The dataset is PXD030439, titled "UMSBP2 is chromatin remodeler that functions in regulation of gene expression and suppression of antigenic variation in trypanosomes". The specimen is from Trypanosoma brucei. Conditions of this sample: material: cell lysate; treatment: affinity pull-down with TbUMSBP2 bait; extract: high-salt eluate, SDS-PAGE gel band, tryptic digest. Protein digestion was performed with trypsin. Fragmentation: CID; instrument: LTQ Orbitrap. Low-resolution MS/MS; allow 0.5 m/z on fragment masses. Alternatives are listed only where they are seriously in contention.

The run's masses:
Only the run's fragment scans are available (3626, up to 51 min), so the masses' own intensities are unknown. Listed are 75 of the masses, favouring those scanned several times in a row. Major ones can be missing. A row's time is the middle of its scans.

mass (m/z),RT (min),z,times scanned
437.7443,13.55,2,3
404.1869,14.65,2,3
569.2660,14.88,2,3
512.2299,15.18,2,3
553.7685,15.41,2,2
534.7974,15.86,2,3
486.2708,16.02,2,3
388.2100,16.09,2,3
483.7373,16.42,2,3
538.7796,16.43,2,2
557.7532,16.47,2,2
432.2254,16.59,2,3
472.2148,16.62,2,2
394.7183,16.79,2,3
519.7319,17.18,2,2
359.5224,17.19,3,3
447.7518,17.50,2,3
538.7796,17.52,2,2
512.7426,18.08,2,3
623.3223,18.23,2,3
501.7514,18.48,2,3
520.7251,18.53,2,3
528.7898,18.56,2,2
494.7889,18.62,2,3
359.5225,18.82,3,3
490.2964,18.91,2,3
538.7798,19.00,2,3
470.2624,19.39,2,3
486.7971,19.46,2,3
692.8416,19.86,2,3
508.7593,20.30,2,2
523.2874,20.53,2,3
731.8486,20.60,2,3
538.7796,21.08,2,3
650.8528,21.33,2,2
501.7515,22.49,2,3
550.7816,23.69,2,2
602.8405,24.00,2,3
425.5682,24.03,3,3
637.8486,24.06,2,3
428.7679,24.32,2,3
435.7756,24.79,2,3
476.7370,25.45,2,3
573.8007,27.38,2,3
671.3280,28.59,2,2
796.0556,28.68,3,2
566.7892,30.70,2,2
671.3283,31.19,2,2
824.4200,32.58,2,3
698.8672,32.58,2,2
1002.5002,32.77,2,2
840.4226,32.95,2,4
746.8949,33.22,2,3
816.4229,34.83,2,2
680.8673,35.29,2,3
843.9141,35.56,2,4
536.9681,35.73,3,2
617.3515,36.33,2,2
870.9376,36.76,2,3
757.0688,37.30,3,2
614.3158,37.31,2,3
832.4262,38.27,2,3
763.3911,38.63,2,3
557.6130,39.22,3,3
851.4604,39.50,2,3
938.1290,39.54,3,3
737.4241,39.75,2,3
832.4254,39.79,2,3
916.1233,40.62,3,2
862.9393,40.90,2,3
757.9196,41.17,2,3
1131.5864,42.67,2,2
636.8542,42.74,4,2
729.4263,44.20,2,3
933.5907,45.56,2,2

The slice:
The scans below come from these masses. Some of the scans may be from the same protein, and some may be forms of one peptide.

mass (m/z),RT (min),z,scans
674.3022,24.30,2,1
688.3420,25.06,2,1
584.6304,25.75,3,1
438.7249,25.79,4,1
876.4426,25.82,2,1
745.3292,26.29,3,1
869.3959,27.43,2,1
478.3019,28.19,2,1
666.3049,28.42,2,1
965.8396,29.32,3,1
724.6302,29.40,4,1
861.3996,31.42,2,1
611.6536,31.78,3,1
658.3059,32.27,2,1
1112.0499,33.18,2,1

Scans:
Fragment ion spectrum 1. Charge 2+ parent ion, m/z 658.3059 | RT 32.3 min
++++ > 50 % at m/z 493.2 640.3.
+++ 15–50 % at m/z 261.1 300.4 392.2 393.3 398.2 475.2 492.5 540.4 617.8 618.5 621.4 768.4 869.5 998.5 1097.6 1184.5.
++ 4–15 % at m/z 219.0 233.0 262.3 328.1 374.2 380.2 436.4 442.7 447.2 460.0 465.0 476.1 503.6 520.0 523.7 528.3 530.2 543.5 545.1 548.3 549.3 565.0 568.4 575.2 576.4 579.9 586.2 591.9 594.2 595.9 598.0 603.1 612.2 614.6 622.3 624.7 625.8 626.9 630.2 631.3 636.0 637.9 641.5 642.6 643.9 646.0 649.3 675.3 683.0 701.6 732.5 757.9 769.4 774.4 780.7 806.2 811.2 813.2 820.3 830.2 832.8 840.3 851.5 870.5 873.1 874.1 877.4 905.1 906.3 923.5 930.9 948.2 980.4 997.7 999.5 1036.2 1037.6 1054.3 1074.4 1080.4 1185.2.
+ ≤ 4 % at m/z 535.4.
Peaks accounted for:
| m/z | ion |
|---|---|
| 393.3 | y3 +MSR |
| 492.5 | y4 +V |
| 621.4 | y5 +E |
| 768.4 | y6 +F |
| 869.5 | y7 +T |
| 998.5 | y8 +E |
| 1097.6 | y9 +V |
| 1184.5 | y10 +S |
| 447.2 | b4 |
| 548.3 | b5 +T |
| 923.5 | b8 +FEV |
| 851.5 | y7-H2O |
| 540.4 | y9-H2O++ |
| 649.3 | prec-H2O++ |
| 622.3 | y5 isotope |
| 769.4 | y6 isotope |
| 870.5 | y7 isotope |
| 999.5 | y8 isotope |
Peptide call: MSVETFEVMSR
Estimated probability: 99%

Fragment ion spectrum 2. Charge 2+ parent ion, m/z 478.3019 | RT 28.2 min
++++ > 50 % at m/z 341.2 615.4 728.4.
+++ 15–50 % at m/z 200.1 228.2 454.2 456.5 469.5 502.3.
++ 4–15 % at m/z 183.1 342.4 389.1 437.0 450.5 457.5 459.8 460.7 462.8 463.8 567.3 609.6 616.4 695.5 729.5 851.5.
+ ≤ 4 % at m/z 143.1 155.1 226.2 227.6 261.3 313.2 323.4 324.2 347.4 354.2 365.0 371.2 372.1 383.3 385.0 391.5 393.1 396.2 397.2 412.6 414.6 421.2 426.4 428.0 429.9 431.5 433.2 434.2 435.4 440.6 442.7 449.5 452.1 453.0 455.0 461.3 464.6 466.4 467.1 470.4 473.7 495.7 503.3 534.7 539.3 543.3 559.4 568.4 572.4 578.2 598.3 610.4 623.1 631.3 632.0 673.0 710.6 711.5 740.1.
Peaks accounted for:
| m/z | ion |
|---|---|
| 261.3 | y2 +NK |
| 389.1 | y3 +Q |
| 502.3 | y4 +L |
| 615.4 | y5 +I |
| 728.4 | y6 +I |
| 228.2 | b2 +NL |
| 341.2 | b3 +I |
| 454.2 | b4 +I |
| 567.3 | b5 +L |
| 695.5 | b6 +Q |
| 372.1 | y3-NH3 |
| 598.3 | y5-NH3 |
| 711.5 | y6-NH3 |
| 200.1 | a2 |
| 469.5 | prec-H2O++ |
| 455.0 | b4 isotope |
| 503.3 | y4 isotope |
| 568.4 | b5 isotope |
| 616.4 | y5 isotope |
| 729.5 | y6 isotope |
Peptide call: NLIILQNK
Estimated probability: 99%

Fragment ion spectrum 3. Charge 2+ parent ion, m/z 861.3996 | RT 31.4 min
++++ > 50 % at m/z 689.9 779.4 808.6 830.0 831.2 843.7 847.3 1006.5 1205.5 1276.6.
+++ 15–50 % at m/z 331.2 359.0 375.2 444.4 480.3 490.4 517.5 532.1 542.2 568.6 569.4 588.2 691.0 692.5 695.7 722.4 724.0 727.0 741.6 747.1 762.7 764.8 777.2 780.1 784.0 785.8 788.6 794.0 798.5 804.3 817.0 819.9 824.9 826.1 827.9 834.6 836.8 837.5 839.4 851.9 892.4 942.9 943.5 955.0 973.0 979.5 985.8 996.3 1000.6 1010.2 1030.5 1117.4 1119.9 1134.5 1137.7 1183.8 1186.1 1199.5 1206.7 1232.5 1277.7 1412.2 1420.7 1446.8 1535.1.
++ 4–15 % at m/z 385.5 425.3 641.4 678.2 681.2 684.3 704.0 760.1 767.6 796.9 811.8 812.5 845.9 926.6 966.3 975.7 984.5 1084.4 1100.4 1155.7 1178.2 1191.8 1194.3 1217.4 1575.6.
Peaks accounted for:
| m/z | ion |
|---|---|
| 375.2 | y3 +LDK |
| 490.4 | y4 +D |
| 779.4 | y7 +SAM |
| 892.4 | y8 +L |
| 1006.5 | y9 +N |
| 1134.5 | y10 +Q |
| 1205.5 | y11 +A |
| 1276.6 | y12 +A |
| 1446.8 | y14 +GL |
| 724.0 | y14++ |
| 588.2 | b6 |
| 943.5 | b9 +QNL |
| 1030.5 | b10 +S |
| 1232.5 | b12 +AM |
| 1206.7 | y11 isotope |
| 1277.7 | y12 isotope |
Peptide call: DC[Carbamidomethyl]GLAAQNLSAMDLDK
Estimated probability: 99%

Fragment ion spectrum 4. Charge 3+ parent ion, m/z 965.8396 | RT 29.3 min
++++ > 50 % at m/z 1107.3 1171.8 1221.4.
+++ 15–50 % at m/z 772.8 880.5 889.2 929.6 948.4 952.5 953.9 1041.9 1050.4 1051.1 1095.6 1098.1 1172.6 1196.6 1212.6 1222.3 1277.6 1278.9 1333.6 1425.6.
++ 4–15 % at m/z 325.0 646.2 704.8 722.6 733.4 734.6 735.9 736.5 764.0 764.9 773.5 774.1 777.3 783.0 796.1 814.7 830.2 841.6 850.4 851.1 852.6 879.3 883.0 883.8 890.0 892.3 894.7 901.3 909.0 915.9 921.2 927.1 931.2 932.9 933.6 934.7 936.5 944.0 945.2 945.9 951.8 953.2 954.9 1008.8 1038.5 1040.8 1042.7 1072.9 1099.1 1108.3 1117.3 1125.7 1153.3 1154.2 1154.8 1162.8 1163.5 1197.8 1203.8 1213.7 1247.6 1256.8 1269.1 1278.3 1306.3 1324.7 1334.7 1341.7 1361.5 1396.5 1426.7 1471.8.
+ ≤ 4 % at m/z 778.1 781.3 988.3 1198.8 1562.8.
Peaks accounted for:
| m/z | ion |
|---|---|
| 733.4 | y6 |
| 880.5 | y7 +F |
| 1038.5 | y9 +GT |
| 1095.6 | y10 +G |
| 1196.6 | y11 +T |
| 1324.7 | y12 +Q |
| 1425.6 | y13 +T |
| 1562.8 | y14 +H |
| 1050.4 | y19++ |
| 1107.3 | y20++ +I |
| 1171.8 | y21++ +E |
| 1221.4 | y22++ +V |
| 1277.6 | y23++ +I |
| 1341.7 | y24++ +Q |
| 932.9 | y25+++ +N |
| 952.5 | b8 |
| 735.9 | b13++ |
| 850.4 | b15++ +TQ |
| 901.3 | b16++ +T |
| 929.6 | b17++ +G |
| 1008.8 | b19++ +GT |
| 1125.7 | b21++ +FS |
| 1361.5 | b25++ |
| 1098.1 | y20-H2O++ |
| 1162.8 | y21-H2O++ |
| 1197.8 | y11 isotope |
| 1426.7 | y13 isotope |
Peptide call: VNQIVEIRPGQVHTQTGGTFSC[Carbamidomethyl]TPLR
Estimated probability: 99%

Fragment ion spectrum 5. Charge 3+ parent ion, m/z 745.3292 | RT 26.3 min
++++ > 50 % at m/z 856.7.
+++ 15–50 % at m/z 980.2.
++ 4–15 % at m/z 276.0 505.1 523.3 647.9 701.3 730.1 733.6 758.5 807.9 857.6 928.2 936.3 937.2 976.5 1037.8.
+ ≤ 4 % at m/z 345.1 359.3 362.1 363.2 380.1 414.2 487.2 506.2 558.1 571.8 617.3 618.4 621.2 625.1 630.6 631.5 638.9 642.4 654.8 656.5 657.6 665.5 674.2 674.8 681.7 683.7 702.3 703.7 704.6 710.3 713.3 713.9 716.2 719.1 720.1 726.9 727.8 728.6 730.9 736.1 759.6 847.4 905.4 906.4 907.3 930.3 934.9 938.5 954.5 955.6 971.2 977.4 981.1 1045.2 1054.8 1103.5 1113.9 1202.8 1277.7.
Peaks accounted for:
| m/z | ion |
|---|---|
| 905.4 | y8 |
| 976.5 | y9 +A |
| 638.9 | y11++ +YH |
| 807.9 | y15++ |
| 856.7 | y16++ +P |
| 980.2 | y18++ +SC[Carbamidomethyl] |
| 1037.8 | y19++ +D |
| 276.0 | b2 +C[Carbamidomethyl]D |
| 363.2 | b3 +S |
| 523.3 | b4 +C[Carbamidomethyl] |
| 938.5 | b17++ |
| 345.1 | b3-H2O |
| 730.1 | b13-H2O++ |
| 758.5 | y7 or y14++ |
| 906.4 | y8 isotope |
| 977.4 | y9 isotope |
Peptide call: C[Carbamidomethyl]DSC[Carbamidomethyl]PVPAAYHAFPSSQPDK
Estimated probability: 99%

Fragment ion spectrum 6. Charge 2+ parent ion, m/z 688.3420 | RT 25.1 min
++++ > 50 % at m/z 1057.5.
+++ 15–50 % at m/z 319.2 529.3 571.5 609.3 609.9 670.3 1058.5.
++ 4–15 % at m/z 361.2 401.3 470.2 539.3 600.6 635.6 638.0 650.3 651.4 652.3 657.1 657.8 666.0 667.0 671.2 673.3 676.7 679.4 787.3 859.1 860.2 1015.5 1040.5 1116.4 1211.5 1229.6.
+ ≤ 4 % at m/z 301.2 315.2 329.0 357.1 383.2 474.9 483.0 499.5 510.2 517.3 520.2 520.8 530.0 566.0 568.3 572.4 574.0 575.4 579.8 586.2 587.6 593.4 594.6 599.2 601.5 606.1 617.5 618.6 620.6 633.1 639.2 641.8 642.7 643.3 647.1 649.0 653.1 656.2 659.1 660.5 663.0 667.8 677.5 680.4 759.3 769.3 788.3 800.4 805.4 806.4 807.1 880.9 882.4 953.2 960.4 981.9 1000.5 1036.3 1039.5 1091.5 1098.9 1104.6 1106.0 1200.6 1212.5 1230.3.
Peaks accounted for:
| m/z | ion |
|---|---|
| 361.2 | y3 +TLK |
| 571.5 | y5 +PL |
| 960.4 | y9 |
| 1057.5 | y10 +P |
| 529.3 | y10++ |
| 609.3 | y11++ +C[Carbamidomethyl] |
| 638.0 | y12++ +G |
| 319.2 | b3 +TGC[Carbamidomethyl] |
| 1015.5 | b10 |
| 1116.4 | b11 +T |
| 1229.6 | b12 +L |
| 1039.5 | y10-H2O |
| 1040.5 | y10-NH3 |
| 659.1 | b6-H2O |
| 787.3 | b8-H2O |
| 1211.5 | b12-H2O |
| 679.4 | prec-H2O++ |
| 572.4 | y5 isotope |
| 788.3 | b8-H2O isotope |
| 1058.5 | y10 isotope |
| 1212.5 | b12-H2O isotope |
Peptide call: TGC[Carbamidomethyl]PTC[Carbamidomethyl]GAPLTLK
Estimated probability: 99%

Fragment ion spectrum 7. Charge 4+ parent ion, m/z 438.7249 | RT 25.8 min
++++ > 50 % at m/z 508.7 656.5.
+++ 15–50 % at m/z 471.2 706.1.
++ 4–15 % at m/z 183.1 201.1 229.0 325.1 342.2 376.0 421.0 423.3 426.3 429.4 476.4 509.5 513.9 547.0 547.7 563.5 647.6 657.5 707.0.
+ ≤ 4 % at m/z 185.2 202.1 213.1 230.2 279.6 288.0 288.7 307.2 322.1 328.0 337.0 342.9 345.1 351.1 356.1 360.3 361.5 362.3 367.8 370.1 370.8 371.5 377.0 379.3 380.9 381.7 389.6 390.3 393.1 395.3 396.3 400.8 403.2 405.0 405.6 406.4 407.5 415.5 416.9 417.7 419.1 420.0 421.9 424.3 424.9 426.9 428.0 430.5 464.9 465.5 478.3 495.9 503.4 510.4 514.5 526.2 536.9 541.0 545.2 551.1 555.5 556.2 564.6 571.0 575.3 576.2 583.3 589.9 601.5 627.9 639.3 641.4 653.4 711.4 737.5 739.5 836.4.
Peaks accounted for:
| m/z | ion |
|---|---|
| 575.3 | y4 |
| 513.9 | y8++ |
| 563.5 | y9++ +V |
| 376.0 | y9+++ |
| 627.9 | y10++ +E |
| 656.5 | y11++ +G |
| 706.1 | y12++ +V |
| 471.2 | y12+++ |
| 508.7 | y13+++ +L |
| 547.0 | y14+++ +D |
| 229.0 | b2 +ID |
| 342.2 | b3 +L |
| 647.6 | y11-H2O++ |
| 201.1 | a2 |
Peptide call: IDLVGEVHAQDQYHK
Estimated probability: 99%

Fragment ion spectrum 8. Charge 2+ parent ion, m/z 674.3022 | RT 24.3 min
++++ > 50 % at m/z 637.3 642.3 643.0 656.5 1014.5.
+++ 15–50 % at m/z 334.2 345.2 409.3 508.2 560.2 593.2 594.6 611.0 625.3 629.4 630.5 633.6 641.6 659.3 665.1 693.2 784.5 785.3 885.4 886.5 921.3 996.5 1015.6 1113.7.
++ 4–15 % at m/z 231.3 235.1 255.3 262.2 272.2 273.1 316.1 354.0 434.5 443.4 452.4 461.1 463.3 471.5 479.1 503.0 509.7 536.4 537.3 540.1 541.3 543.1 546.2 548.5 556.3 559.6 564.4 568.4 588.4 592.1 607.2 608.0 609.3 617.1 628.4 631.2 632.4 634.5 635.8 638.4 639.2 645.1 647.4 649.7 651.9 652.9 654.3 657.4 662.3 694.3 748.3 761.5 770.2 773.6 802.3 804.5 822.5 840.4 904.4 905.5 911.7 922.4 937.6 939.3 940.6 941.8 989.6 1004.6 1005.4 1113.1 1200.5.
Peaks accounted for:
| m/z | ion |
|---|---|
| 262.2 | y2 +SR |
| 409.3 | y3 +M[Oxidation] |
| 637.3 | y5 +EV |
| 784.5 | y6 +F |
| 885.4 | y7 +T |
| 443.4 | y7++ |
| 1014.5 | y8 +E |
| 1200.5 | y10 +SV |
| 235.1 | b2 +M[Oxidation]S |
| 334.2 | b3 +V |
| 463.3 | b4 +E |
| 564.4 | b5 +T |
| 840.4 | b7 +FE |
| 996.5 | y8-H2O |
| 316.1 | b3-H2O |
| 546.2 | b5-H2O |
| 822.5 | b7-H2O |
| 508.2 | y4 or y8++ |
| 638.4 | y5 isotope |
| 785.3 | y6 isotope |
| 886.5 | y7 isotope |
| 1015.6 | y8 isotope |
Peptide call: M[Oxidation]SVETFEVM[Oxidation]SR
Estimated probability: 99%

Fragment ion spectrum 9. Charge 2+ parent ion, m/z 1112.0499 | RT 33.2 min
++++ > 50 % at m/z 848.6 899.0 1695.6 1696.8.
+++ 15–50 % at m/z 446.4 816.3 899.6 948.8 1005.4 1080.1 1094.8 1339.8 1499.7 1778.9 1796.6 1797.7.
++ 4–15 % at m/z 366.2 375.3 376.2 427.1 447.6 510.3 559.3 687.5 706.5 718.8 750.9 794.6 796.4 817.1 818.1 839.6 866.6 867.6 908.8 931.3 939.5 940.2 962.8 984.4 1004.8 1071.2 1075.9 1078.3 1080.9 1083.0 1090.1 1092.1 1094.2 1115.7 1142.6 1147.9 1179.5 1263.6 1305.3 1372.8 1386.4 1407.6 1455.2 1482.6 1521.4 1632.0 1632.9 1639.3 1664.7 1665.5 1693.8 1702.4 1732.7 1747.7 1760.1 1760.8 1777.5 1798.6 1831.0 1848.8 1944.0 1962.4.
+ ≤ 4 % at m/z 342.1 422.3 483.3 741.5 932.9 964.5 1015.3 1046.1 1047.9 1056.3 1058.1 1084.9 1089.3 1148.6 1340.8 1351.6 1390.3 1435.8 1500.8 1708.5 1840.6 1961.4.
Peaks accounted for:
| m/z | ion |
|---|---|
| 375.3 | y3 +ISR |
| 446.4 | y4 +A |
| 559.3 | y5 +I |
| 687.5 | y6 +Q |
| 816.3 | y7 +E |
| 931.3 | y8 +D |
| 1078.3 | y9 +M[Oxidation] |
| 1179.5 | y10 +T |
| 1339.8 | y11 +C[Carbamidomethyl] |
| 1499.7 | y12 +C[Carbamidomethyl] |
| 1695.6 | y14 +PV |
| 848.6 | y14++ |
| 1796.6 | y15 +T |
| 899.0 | y15++ |
| 948.8 | y16++ +V |
| 1005.4 | y17++ +L |
| 427.1 | b4 |
| 1407.6 | b12 |
| 1664.7 | b14 +EQ |
| 1848.8 | b16 +IA |
| 1482.6 | y12-NH3 |
| 510.3 | b5-H2O |
| 706.5 | b7-H2O |
| 1760.8 | b15-NH3 |
| 1944.0 | b17-H2O |
| 1340.8 | y11 isotope |
| 1500.8 | y12 isotope |
| 1665.5 | b14 isotope |
| 1797.7 | y15 isotope |
Peptide call: LTLVTPVC[Carbamidomethyl]C[Carbamidomethyl]TM[Oxidation]DEQIAISR
Estimated probability: 99%

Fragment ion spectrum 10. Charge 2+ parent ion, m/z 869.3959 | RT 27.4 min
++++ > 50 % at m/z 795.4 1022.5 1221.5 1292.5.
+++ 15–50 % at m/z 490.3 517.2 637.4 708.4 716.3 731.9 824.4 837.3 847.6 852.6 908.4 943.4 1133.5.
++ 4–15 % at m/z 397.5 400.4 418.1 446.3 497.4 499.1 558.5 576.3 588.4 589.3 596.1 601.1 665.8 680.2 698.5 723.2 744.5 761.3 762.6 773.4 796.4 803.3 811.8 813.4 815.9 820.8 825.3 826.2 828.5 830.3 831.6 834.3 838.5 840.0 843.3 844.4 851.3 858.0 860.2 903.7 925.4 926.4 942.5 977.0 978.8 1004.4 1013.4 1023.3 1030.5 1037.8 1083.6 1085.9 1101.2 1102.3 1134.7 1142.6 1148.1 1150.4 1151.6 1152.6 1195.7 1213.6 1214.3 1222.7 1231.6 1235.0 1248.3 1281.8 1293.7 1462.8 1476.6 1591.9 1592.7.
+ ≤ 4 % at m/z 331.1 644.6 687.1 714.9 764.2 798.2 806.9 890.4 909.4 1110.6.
Relative to scan 3, the neutral mass is about 15.99 Da heavier. The peaks in common include that scan's b6, b9, b10 and y4. Shifted by that mass: that scan's b12 to 1248.3, y7 to 795.4, y8 to 908.4, y9 to 1022.5, y10 to 1150.4.
Peaks accounted for:
| m/z | ion |
|---|---|
| 490.3 | y4 |
| 637.4 | y5 +M[Oxidation] |
| 708.4 | y6 +A |
| 795.4 | y7 +S |
| 908.4 | y8 +L |
| 1022.5 | y9 +N |
| 1150.4 | y10 +Q |
| 1221.5 | y11 +A |
| 1292.5 | y12 +A |
| 1462.8 | y14 +GL |
| 731.9 | y14++ |
| 811.8 | y15++ +C[Carbamidomethyl] |
| 517.2 | b5 |
| 588.4 | b6 +A |
| 716.3 | b7 +Q |
| 830.3 | b8 +N |
| 943.4 | b9 +L |
| 1030.5 | b10 +S |
| 1248.3 | b12 +AM[Oxidation] |
| 1476.6 | b14 +DL |
| 1591.9 | b15 +D |
| 890.4 | y8-H2O |
| 1004.4 | y9-H2O |
| 1133.5 | y10-NH3 |
| 499.1 | b5-H2O |
| 698.5 | b7-H2O |
| 813.4 | b8-NH3 |
| 925.4 | b9-H2O |
| 926.4 | b9-NH3 |
| 1013.4 | b10-NH3 |
| 1083.6 | b11-H2O |
| 1231.6 | b12-NH3 |
| 418.1 | a4 |
| 860.2 | prec-H2O++ |
| 589.3 | b6 isotope |
| 796.4 | y7 isotope |
| 909.4 | y8 isotope |
| 1023.3 | y9 isotope |
| 1134.7 | y10-NH3 isotope |
| 1151.6 | y10 isotope |
| 1222.7 | y11 isotope |
Peptide call: DC[Carbamidomethyl]GLAAQNLSAM[Oxidation]DLDK
Estimated probability: 99%

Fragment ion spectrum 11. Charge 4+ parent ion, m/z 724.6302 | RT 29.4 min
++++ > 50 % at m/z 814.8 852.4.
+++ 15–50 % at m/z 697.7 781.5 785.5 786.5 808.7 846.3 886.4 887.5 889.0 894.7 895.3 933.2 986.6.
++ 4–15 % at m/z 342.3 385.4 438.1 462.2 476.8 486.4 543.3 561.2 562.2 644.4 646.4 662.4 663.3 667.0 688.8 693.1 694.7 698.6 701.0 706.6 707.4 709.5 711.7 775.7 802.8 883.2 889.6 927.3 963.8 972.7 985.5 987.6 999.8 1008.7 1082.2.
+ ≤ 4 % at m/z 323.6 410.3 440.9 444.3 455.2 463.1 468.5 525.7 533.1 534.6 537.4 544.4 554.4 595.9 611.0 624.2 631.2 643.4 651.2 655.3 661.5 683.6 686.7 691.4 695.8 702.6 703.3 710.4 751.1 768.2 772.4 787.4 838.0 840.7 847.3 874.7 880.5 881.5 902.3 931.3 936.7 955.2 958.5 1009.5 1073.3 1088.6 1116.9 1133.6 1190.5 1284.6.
The same neutral mass as scan 4, at another charge and at about the same time. The peaks in common include that scan's b19++, y7 and y25+++.
Peaks accounted for:
| m/z | ion |
|---|---|
| 385.4 | y3 +PLR |
| 486.4 | y4 +T |
| 646.4 | y5 +C[Carbamidomethyl] |
| 880.5 | y7 +FS |
| 895.3 | y16++ |
| 972.7 | y18++ +PG |
| 814.8 | y22+++ |
| 852.4 | y23+++ +I |
| 933.2 | y25+++ +NQ |
| 455.2 | b4 |
| 554.4 | b5 +V |
| 786.5 | b14++ |
| 1008.7 | b19++ |
| 886.4 | y16-H2O++ |
| 999.8 | b19-H2O++ |
| 781.5 | y21+++ or y14++ |
Peptide call: VNQIVEIRPGQVHTQTGGTFSC[Carbamidomethyl]TPLR
Estimated probability: 99%

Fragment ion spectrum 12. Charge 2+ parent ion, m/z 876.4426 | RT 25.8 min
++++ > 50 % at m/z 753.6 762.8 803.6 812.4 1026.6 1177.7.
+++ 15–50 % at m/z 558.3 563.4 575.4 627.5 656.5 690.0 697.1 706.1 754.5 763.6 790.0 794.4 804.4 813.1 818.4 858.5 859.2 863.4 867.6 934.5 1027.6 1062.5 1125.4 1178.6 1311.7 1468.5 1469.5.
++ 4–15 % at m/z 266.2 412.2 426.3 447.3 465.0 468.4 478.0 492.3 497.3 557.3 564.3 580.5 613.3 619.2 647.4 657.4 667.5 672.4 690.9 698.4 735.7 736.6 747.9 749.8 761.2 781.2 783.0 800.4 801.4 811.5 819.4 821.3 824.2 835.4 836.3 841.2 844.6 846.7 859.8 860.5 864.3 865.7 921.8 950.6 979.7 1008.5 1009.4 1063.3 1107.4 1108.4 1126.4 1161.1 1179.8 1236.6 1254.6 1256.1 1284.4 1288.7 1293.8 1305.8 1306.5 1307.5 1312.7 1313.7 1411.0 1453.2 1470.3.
Same neutral mass as scan 7, in a different charge state and at about the same time. The peaks in common include scan 7's y4, y9++, y11++ and y12++.
Peaks accounted for:
| m/z | ion |
|---|---|
| 447.3 | y3 +YHK |
| 575.4 | y4 +Q |
| 818.4 | y6 +QD |
| 1026.6 | y8 +HA |
| 1125.4 | y9 +V |
| 563.4 | y9++ |
| 1254.6 | y10 +E |
| 1311.7 | y11 +G |
| 656.5 | y11++ |
| 706.1 | y12++ +V |
| 762.8 | y13++ +L |
| 627.5 | b6 |
| 863.4 | b8 +VH |
| 934.5 | b9 +A |
| 1062.5 | b10 +Q |
| 1177.7 | b11 +D |
| 1305.8 | b12 +Q |
| 1468.5 | b13 +Y |
| 803.6 | b14++ +H |
| 266.2 | y2-H2O |
| 557.3 | y4-H2O |
| 558.3 | y4-NH3 |
| 672.4 | y5-H2O |
| 800.4 | y6-H2O |
| 801.4 | y6-NH3 |
| 1008.5 | y8-H2O |
| 1107.4 | y9-H2O |
| 1108.4 | y9-NH3 |
| 1236.6 | y10-H2O |
| 1288.7 | b12-NH3 |
| 867.6 | prec-H2O++ |
| 819.4 | y6 isotope |
| 864.3 | b8 isotope |
| 1027.6 | y8 isotope |
| 1063.3 | b10 isotope |
| 1126.4 | y9 isotope |
| 1178.6 | b11 isotope |
| 1312.7 | y11 isotope |
| 1469.5 | b13 isotope |
Peptide call: IDLVGEVHAQDQYHK
Estimated probability: 99%

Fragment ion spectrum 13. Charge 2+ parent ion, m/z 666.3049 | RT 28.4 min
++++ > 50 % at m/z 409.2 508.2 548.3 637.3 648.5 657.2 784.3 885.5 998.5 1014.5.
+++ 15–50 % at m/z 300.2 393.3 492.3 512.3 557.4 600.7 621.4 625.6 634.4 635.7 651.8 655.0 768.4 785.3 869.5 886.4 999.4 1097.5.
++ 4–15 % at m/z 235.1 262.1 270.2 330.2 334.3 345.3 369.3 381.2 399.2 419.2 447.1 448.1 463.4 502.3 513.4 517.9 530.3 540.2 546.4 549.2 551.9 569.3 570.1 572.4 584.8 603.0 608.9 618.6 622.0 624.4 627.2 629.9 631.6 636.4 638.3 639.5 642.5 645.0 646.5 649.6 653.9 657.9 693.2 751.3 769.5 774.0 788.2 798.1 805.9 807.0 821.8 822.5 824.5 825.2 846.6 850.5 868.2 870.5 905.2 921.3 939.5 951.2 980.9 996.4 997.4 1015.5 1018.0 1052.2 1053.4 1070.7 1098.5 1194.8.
Relative to scan 8, this peptide measures about 15.99 Da lighter. The peaks in common include that scan's y2, y3, y5, y6, y7 and y8. Shifted by that mass: scan 8's b4 to 447.1, b5 to 548.3, b7 to 824.5.
Peaks accounted for:
| m/z | ion |
|---|---|
| 262.1 | y2 +SR |
| 409.2 | y3 +M[Oxidation] |
| 508.2 | y4 +V |
| 637.3 | y5 +E |
| 784.3 | y6 +F |
| 885.5 | y7 +T |
| 1014.5 | y8 +E |
| 557.4 | y9++ +V |
| 447.1 | b4 |
| 548.3 | b5 +T |
| 824.5 | b7 +FE |
| 300.2 | b3-H2O |
| 530.3 | b5-H2O |
| 419.2 | a4 |
| 657.2 | prec-H2O++ |
| 549.2 | b5 isotope |
| 638.3 | y5 isotope |
| 785.3 | y6 isotope |
| 886.4 | y7 isotope |
| 1015.5 | y8 isotope |
Peptide call: MSVETFEVM[Oxidation]SR
Estimated probability: 90%
Also possible: M[Oxidation]SVETFEVMSR (confidence 10%)

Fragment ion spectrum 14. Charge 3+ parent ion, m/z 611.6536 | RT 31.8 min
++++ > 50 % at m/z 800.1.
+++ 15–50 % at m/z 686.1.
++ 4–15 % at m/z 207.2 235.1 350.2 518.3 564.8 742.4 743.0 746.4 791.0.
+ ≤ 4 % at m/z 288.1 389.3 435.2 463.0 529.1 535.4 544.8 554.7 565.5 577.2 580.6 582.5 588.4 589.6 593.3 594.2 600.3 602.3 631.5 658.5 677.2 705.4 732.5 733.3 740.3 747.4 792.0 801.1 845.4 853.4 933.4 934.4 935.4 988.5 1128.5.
Peaks accounted for:
| m/z | ion |
|---|---|
| 389.3 | y3 +TLR |
| 518.3 | y4 +E |
| 631.5 | y5 +I |
| 746.4 | y6 +D |
| 845.4 | y7 +V |
| 564.8 | y10++ +PGE |
| 686.1 | y12++ +NK |
| 742.4 | y13++ +I |
| 800.1 | y14++ +D |
| 235.1 | b2 +SF |
| 350.2 | b3 +D |
| 988.5 | b9 |
| 791.0 | y14-H2O++ |
| 207.2 | a2 |
| 747.4 | y6 isotope |
Peptide call: SFDINKPGEVDIETLR
Estimated probability: 99%

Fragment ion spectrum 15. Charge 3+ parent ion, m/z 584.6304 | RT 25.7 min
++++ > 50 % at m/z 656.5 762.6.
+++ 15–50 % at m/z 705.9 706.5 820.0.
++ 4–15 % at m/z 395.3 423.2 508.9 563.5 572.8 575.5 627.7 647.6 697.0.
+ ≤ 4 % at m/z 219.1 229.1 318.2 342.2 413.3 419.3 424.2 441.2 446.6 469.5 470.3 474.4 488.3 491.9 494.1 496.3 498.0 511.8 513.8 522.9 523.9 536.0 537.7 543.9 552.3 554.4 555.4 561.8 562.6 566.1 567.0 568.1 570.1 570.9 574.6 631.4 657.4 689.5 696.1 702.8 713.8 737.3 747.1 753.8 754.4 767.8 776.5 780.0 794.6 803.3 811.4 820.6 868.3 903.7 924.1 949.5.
The same neutral mass as scan 7, in a different charge state and at about the same time. The peaks in common include that scan's b2, b3, y9++, y10++, y11++ and y12++.
Peaks accounted for:
| m/z | ion |
|---|---|
| 563.5 | y9++ |
| 627.7 | y10++ +E |
| 656.5 | y11++ +G |
| 705.9 | y12++ +V |
| 762.6 | y13++ +L |
| 820.0 | y14++ +D |
| 229.1 | b2 +ID |
| 342.2 | b3 +L |
| 441.2 | b4 +V |
| 697.0 | y12-H2O++ |
| 647.6 | y11-H2O++ or y11-NH3++ |
Peptide call: IDLVGEVHAQDQYHK
Estimated probability: 99%

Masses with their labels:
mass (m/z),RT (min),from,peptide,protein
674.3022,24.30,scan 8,M[Oxidation]SVETFEVM[Oxidation]SR,protein-synthesizing GTPase (Q382L1)
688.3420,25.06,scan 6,TGC[Carbamidomethyl]PTC[Carbamidomethyl]GAPLTLK,protein-synthesizing GTPase (Q382L1)
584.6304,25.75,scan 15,IDLVGEVHAQDQYHK,protein-synthesizing GTPase (Q382L1)
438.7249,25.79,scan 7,IDLVGEVHAQDQYHK,protein-synthesizing GTPase (Q382L1)
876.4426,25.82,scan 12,IDLVGEVHAQDQYHK,protein-synthesizing GTPase (Q382L1)
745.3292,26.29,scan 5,C[Carbamidomethyl]DSC[Carbamidomethyl]PVPAAYHAFPSSQPDK,protein-synthesizing GTPase (Q382L1)
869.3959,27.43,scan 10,DC[Carbamidomethyl]GLAAQNLSAM[Oxidation]DLDK,protein-synthesizing GTPase (Q382L1)
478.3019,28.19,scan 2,NLIILQNK,protein-synthesizing GTPase (Q382L1)
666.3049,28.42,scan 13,MSVETFEVM[Oxidation]SR (site uncertain),protein-synthesizing GTPase (Q382L1)
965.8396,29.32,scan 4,VNQIVEIRPGQVHTQTGGTFSC[Carbamidomethyl]TPLR,protein-synthesizing GTPase (Q382L1)
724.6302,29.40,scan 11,VNQIVEIRPGQVHTQTGGTFSC[Carbamidomethyl]TPLR,protein-synthesizing GTPase (Q382L1)
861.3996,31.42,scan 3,DC[Carbamidomethyl]GLAAQNLSAMDLDK,protein-synthesizing GTPase (Q382L1)
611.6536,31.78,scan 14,SFDINKPGEVDIETLR,protein-synthesizing GTPase (Q382L1)
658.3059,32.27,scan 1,MSVETFEVMSR,protein-synthesizing GTPase (Q382L1)
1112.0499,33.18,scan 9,LTLVTPVC[Carbamidomethyl]C[Carbamidomethyl]TM[Oxidation]DEQIAISR,protein-synthesizing GTPase (Q382L1)

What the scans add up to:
- Scans 1, 2, 3, 4, 5, 6, 7, 8, 9, 10, 11, 12, 13, 14 and 15: 9 peptides of protein-synthesizing GTPase (Tb11.01.4830, Q382L1). These scans cover residues 23-49, 102-134, 191-213, 267-282, 297-322 and 436-454 of its 477 residues.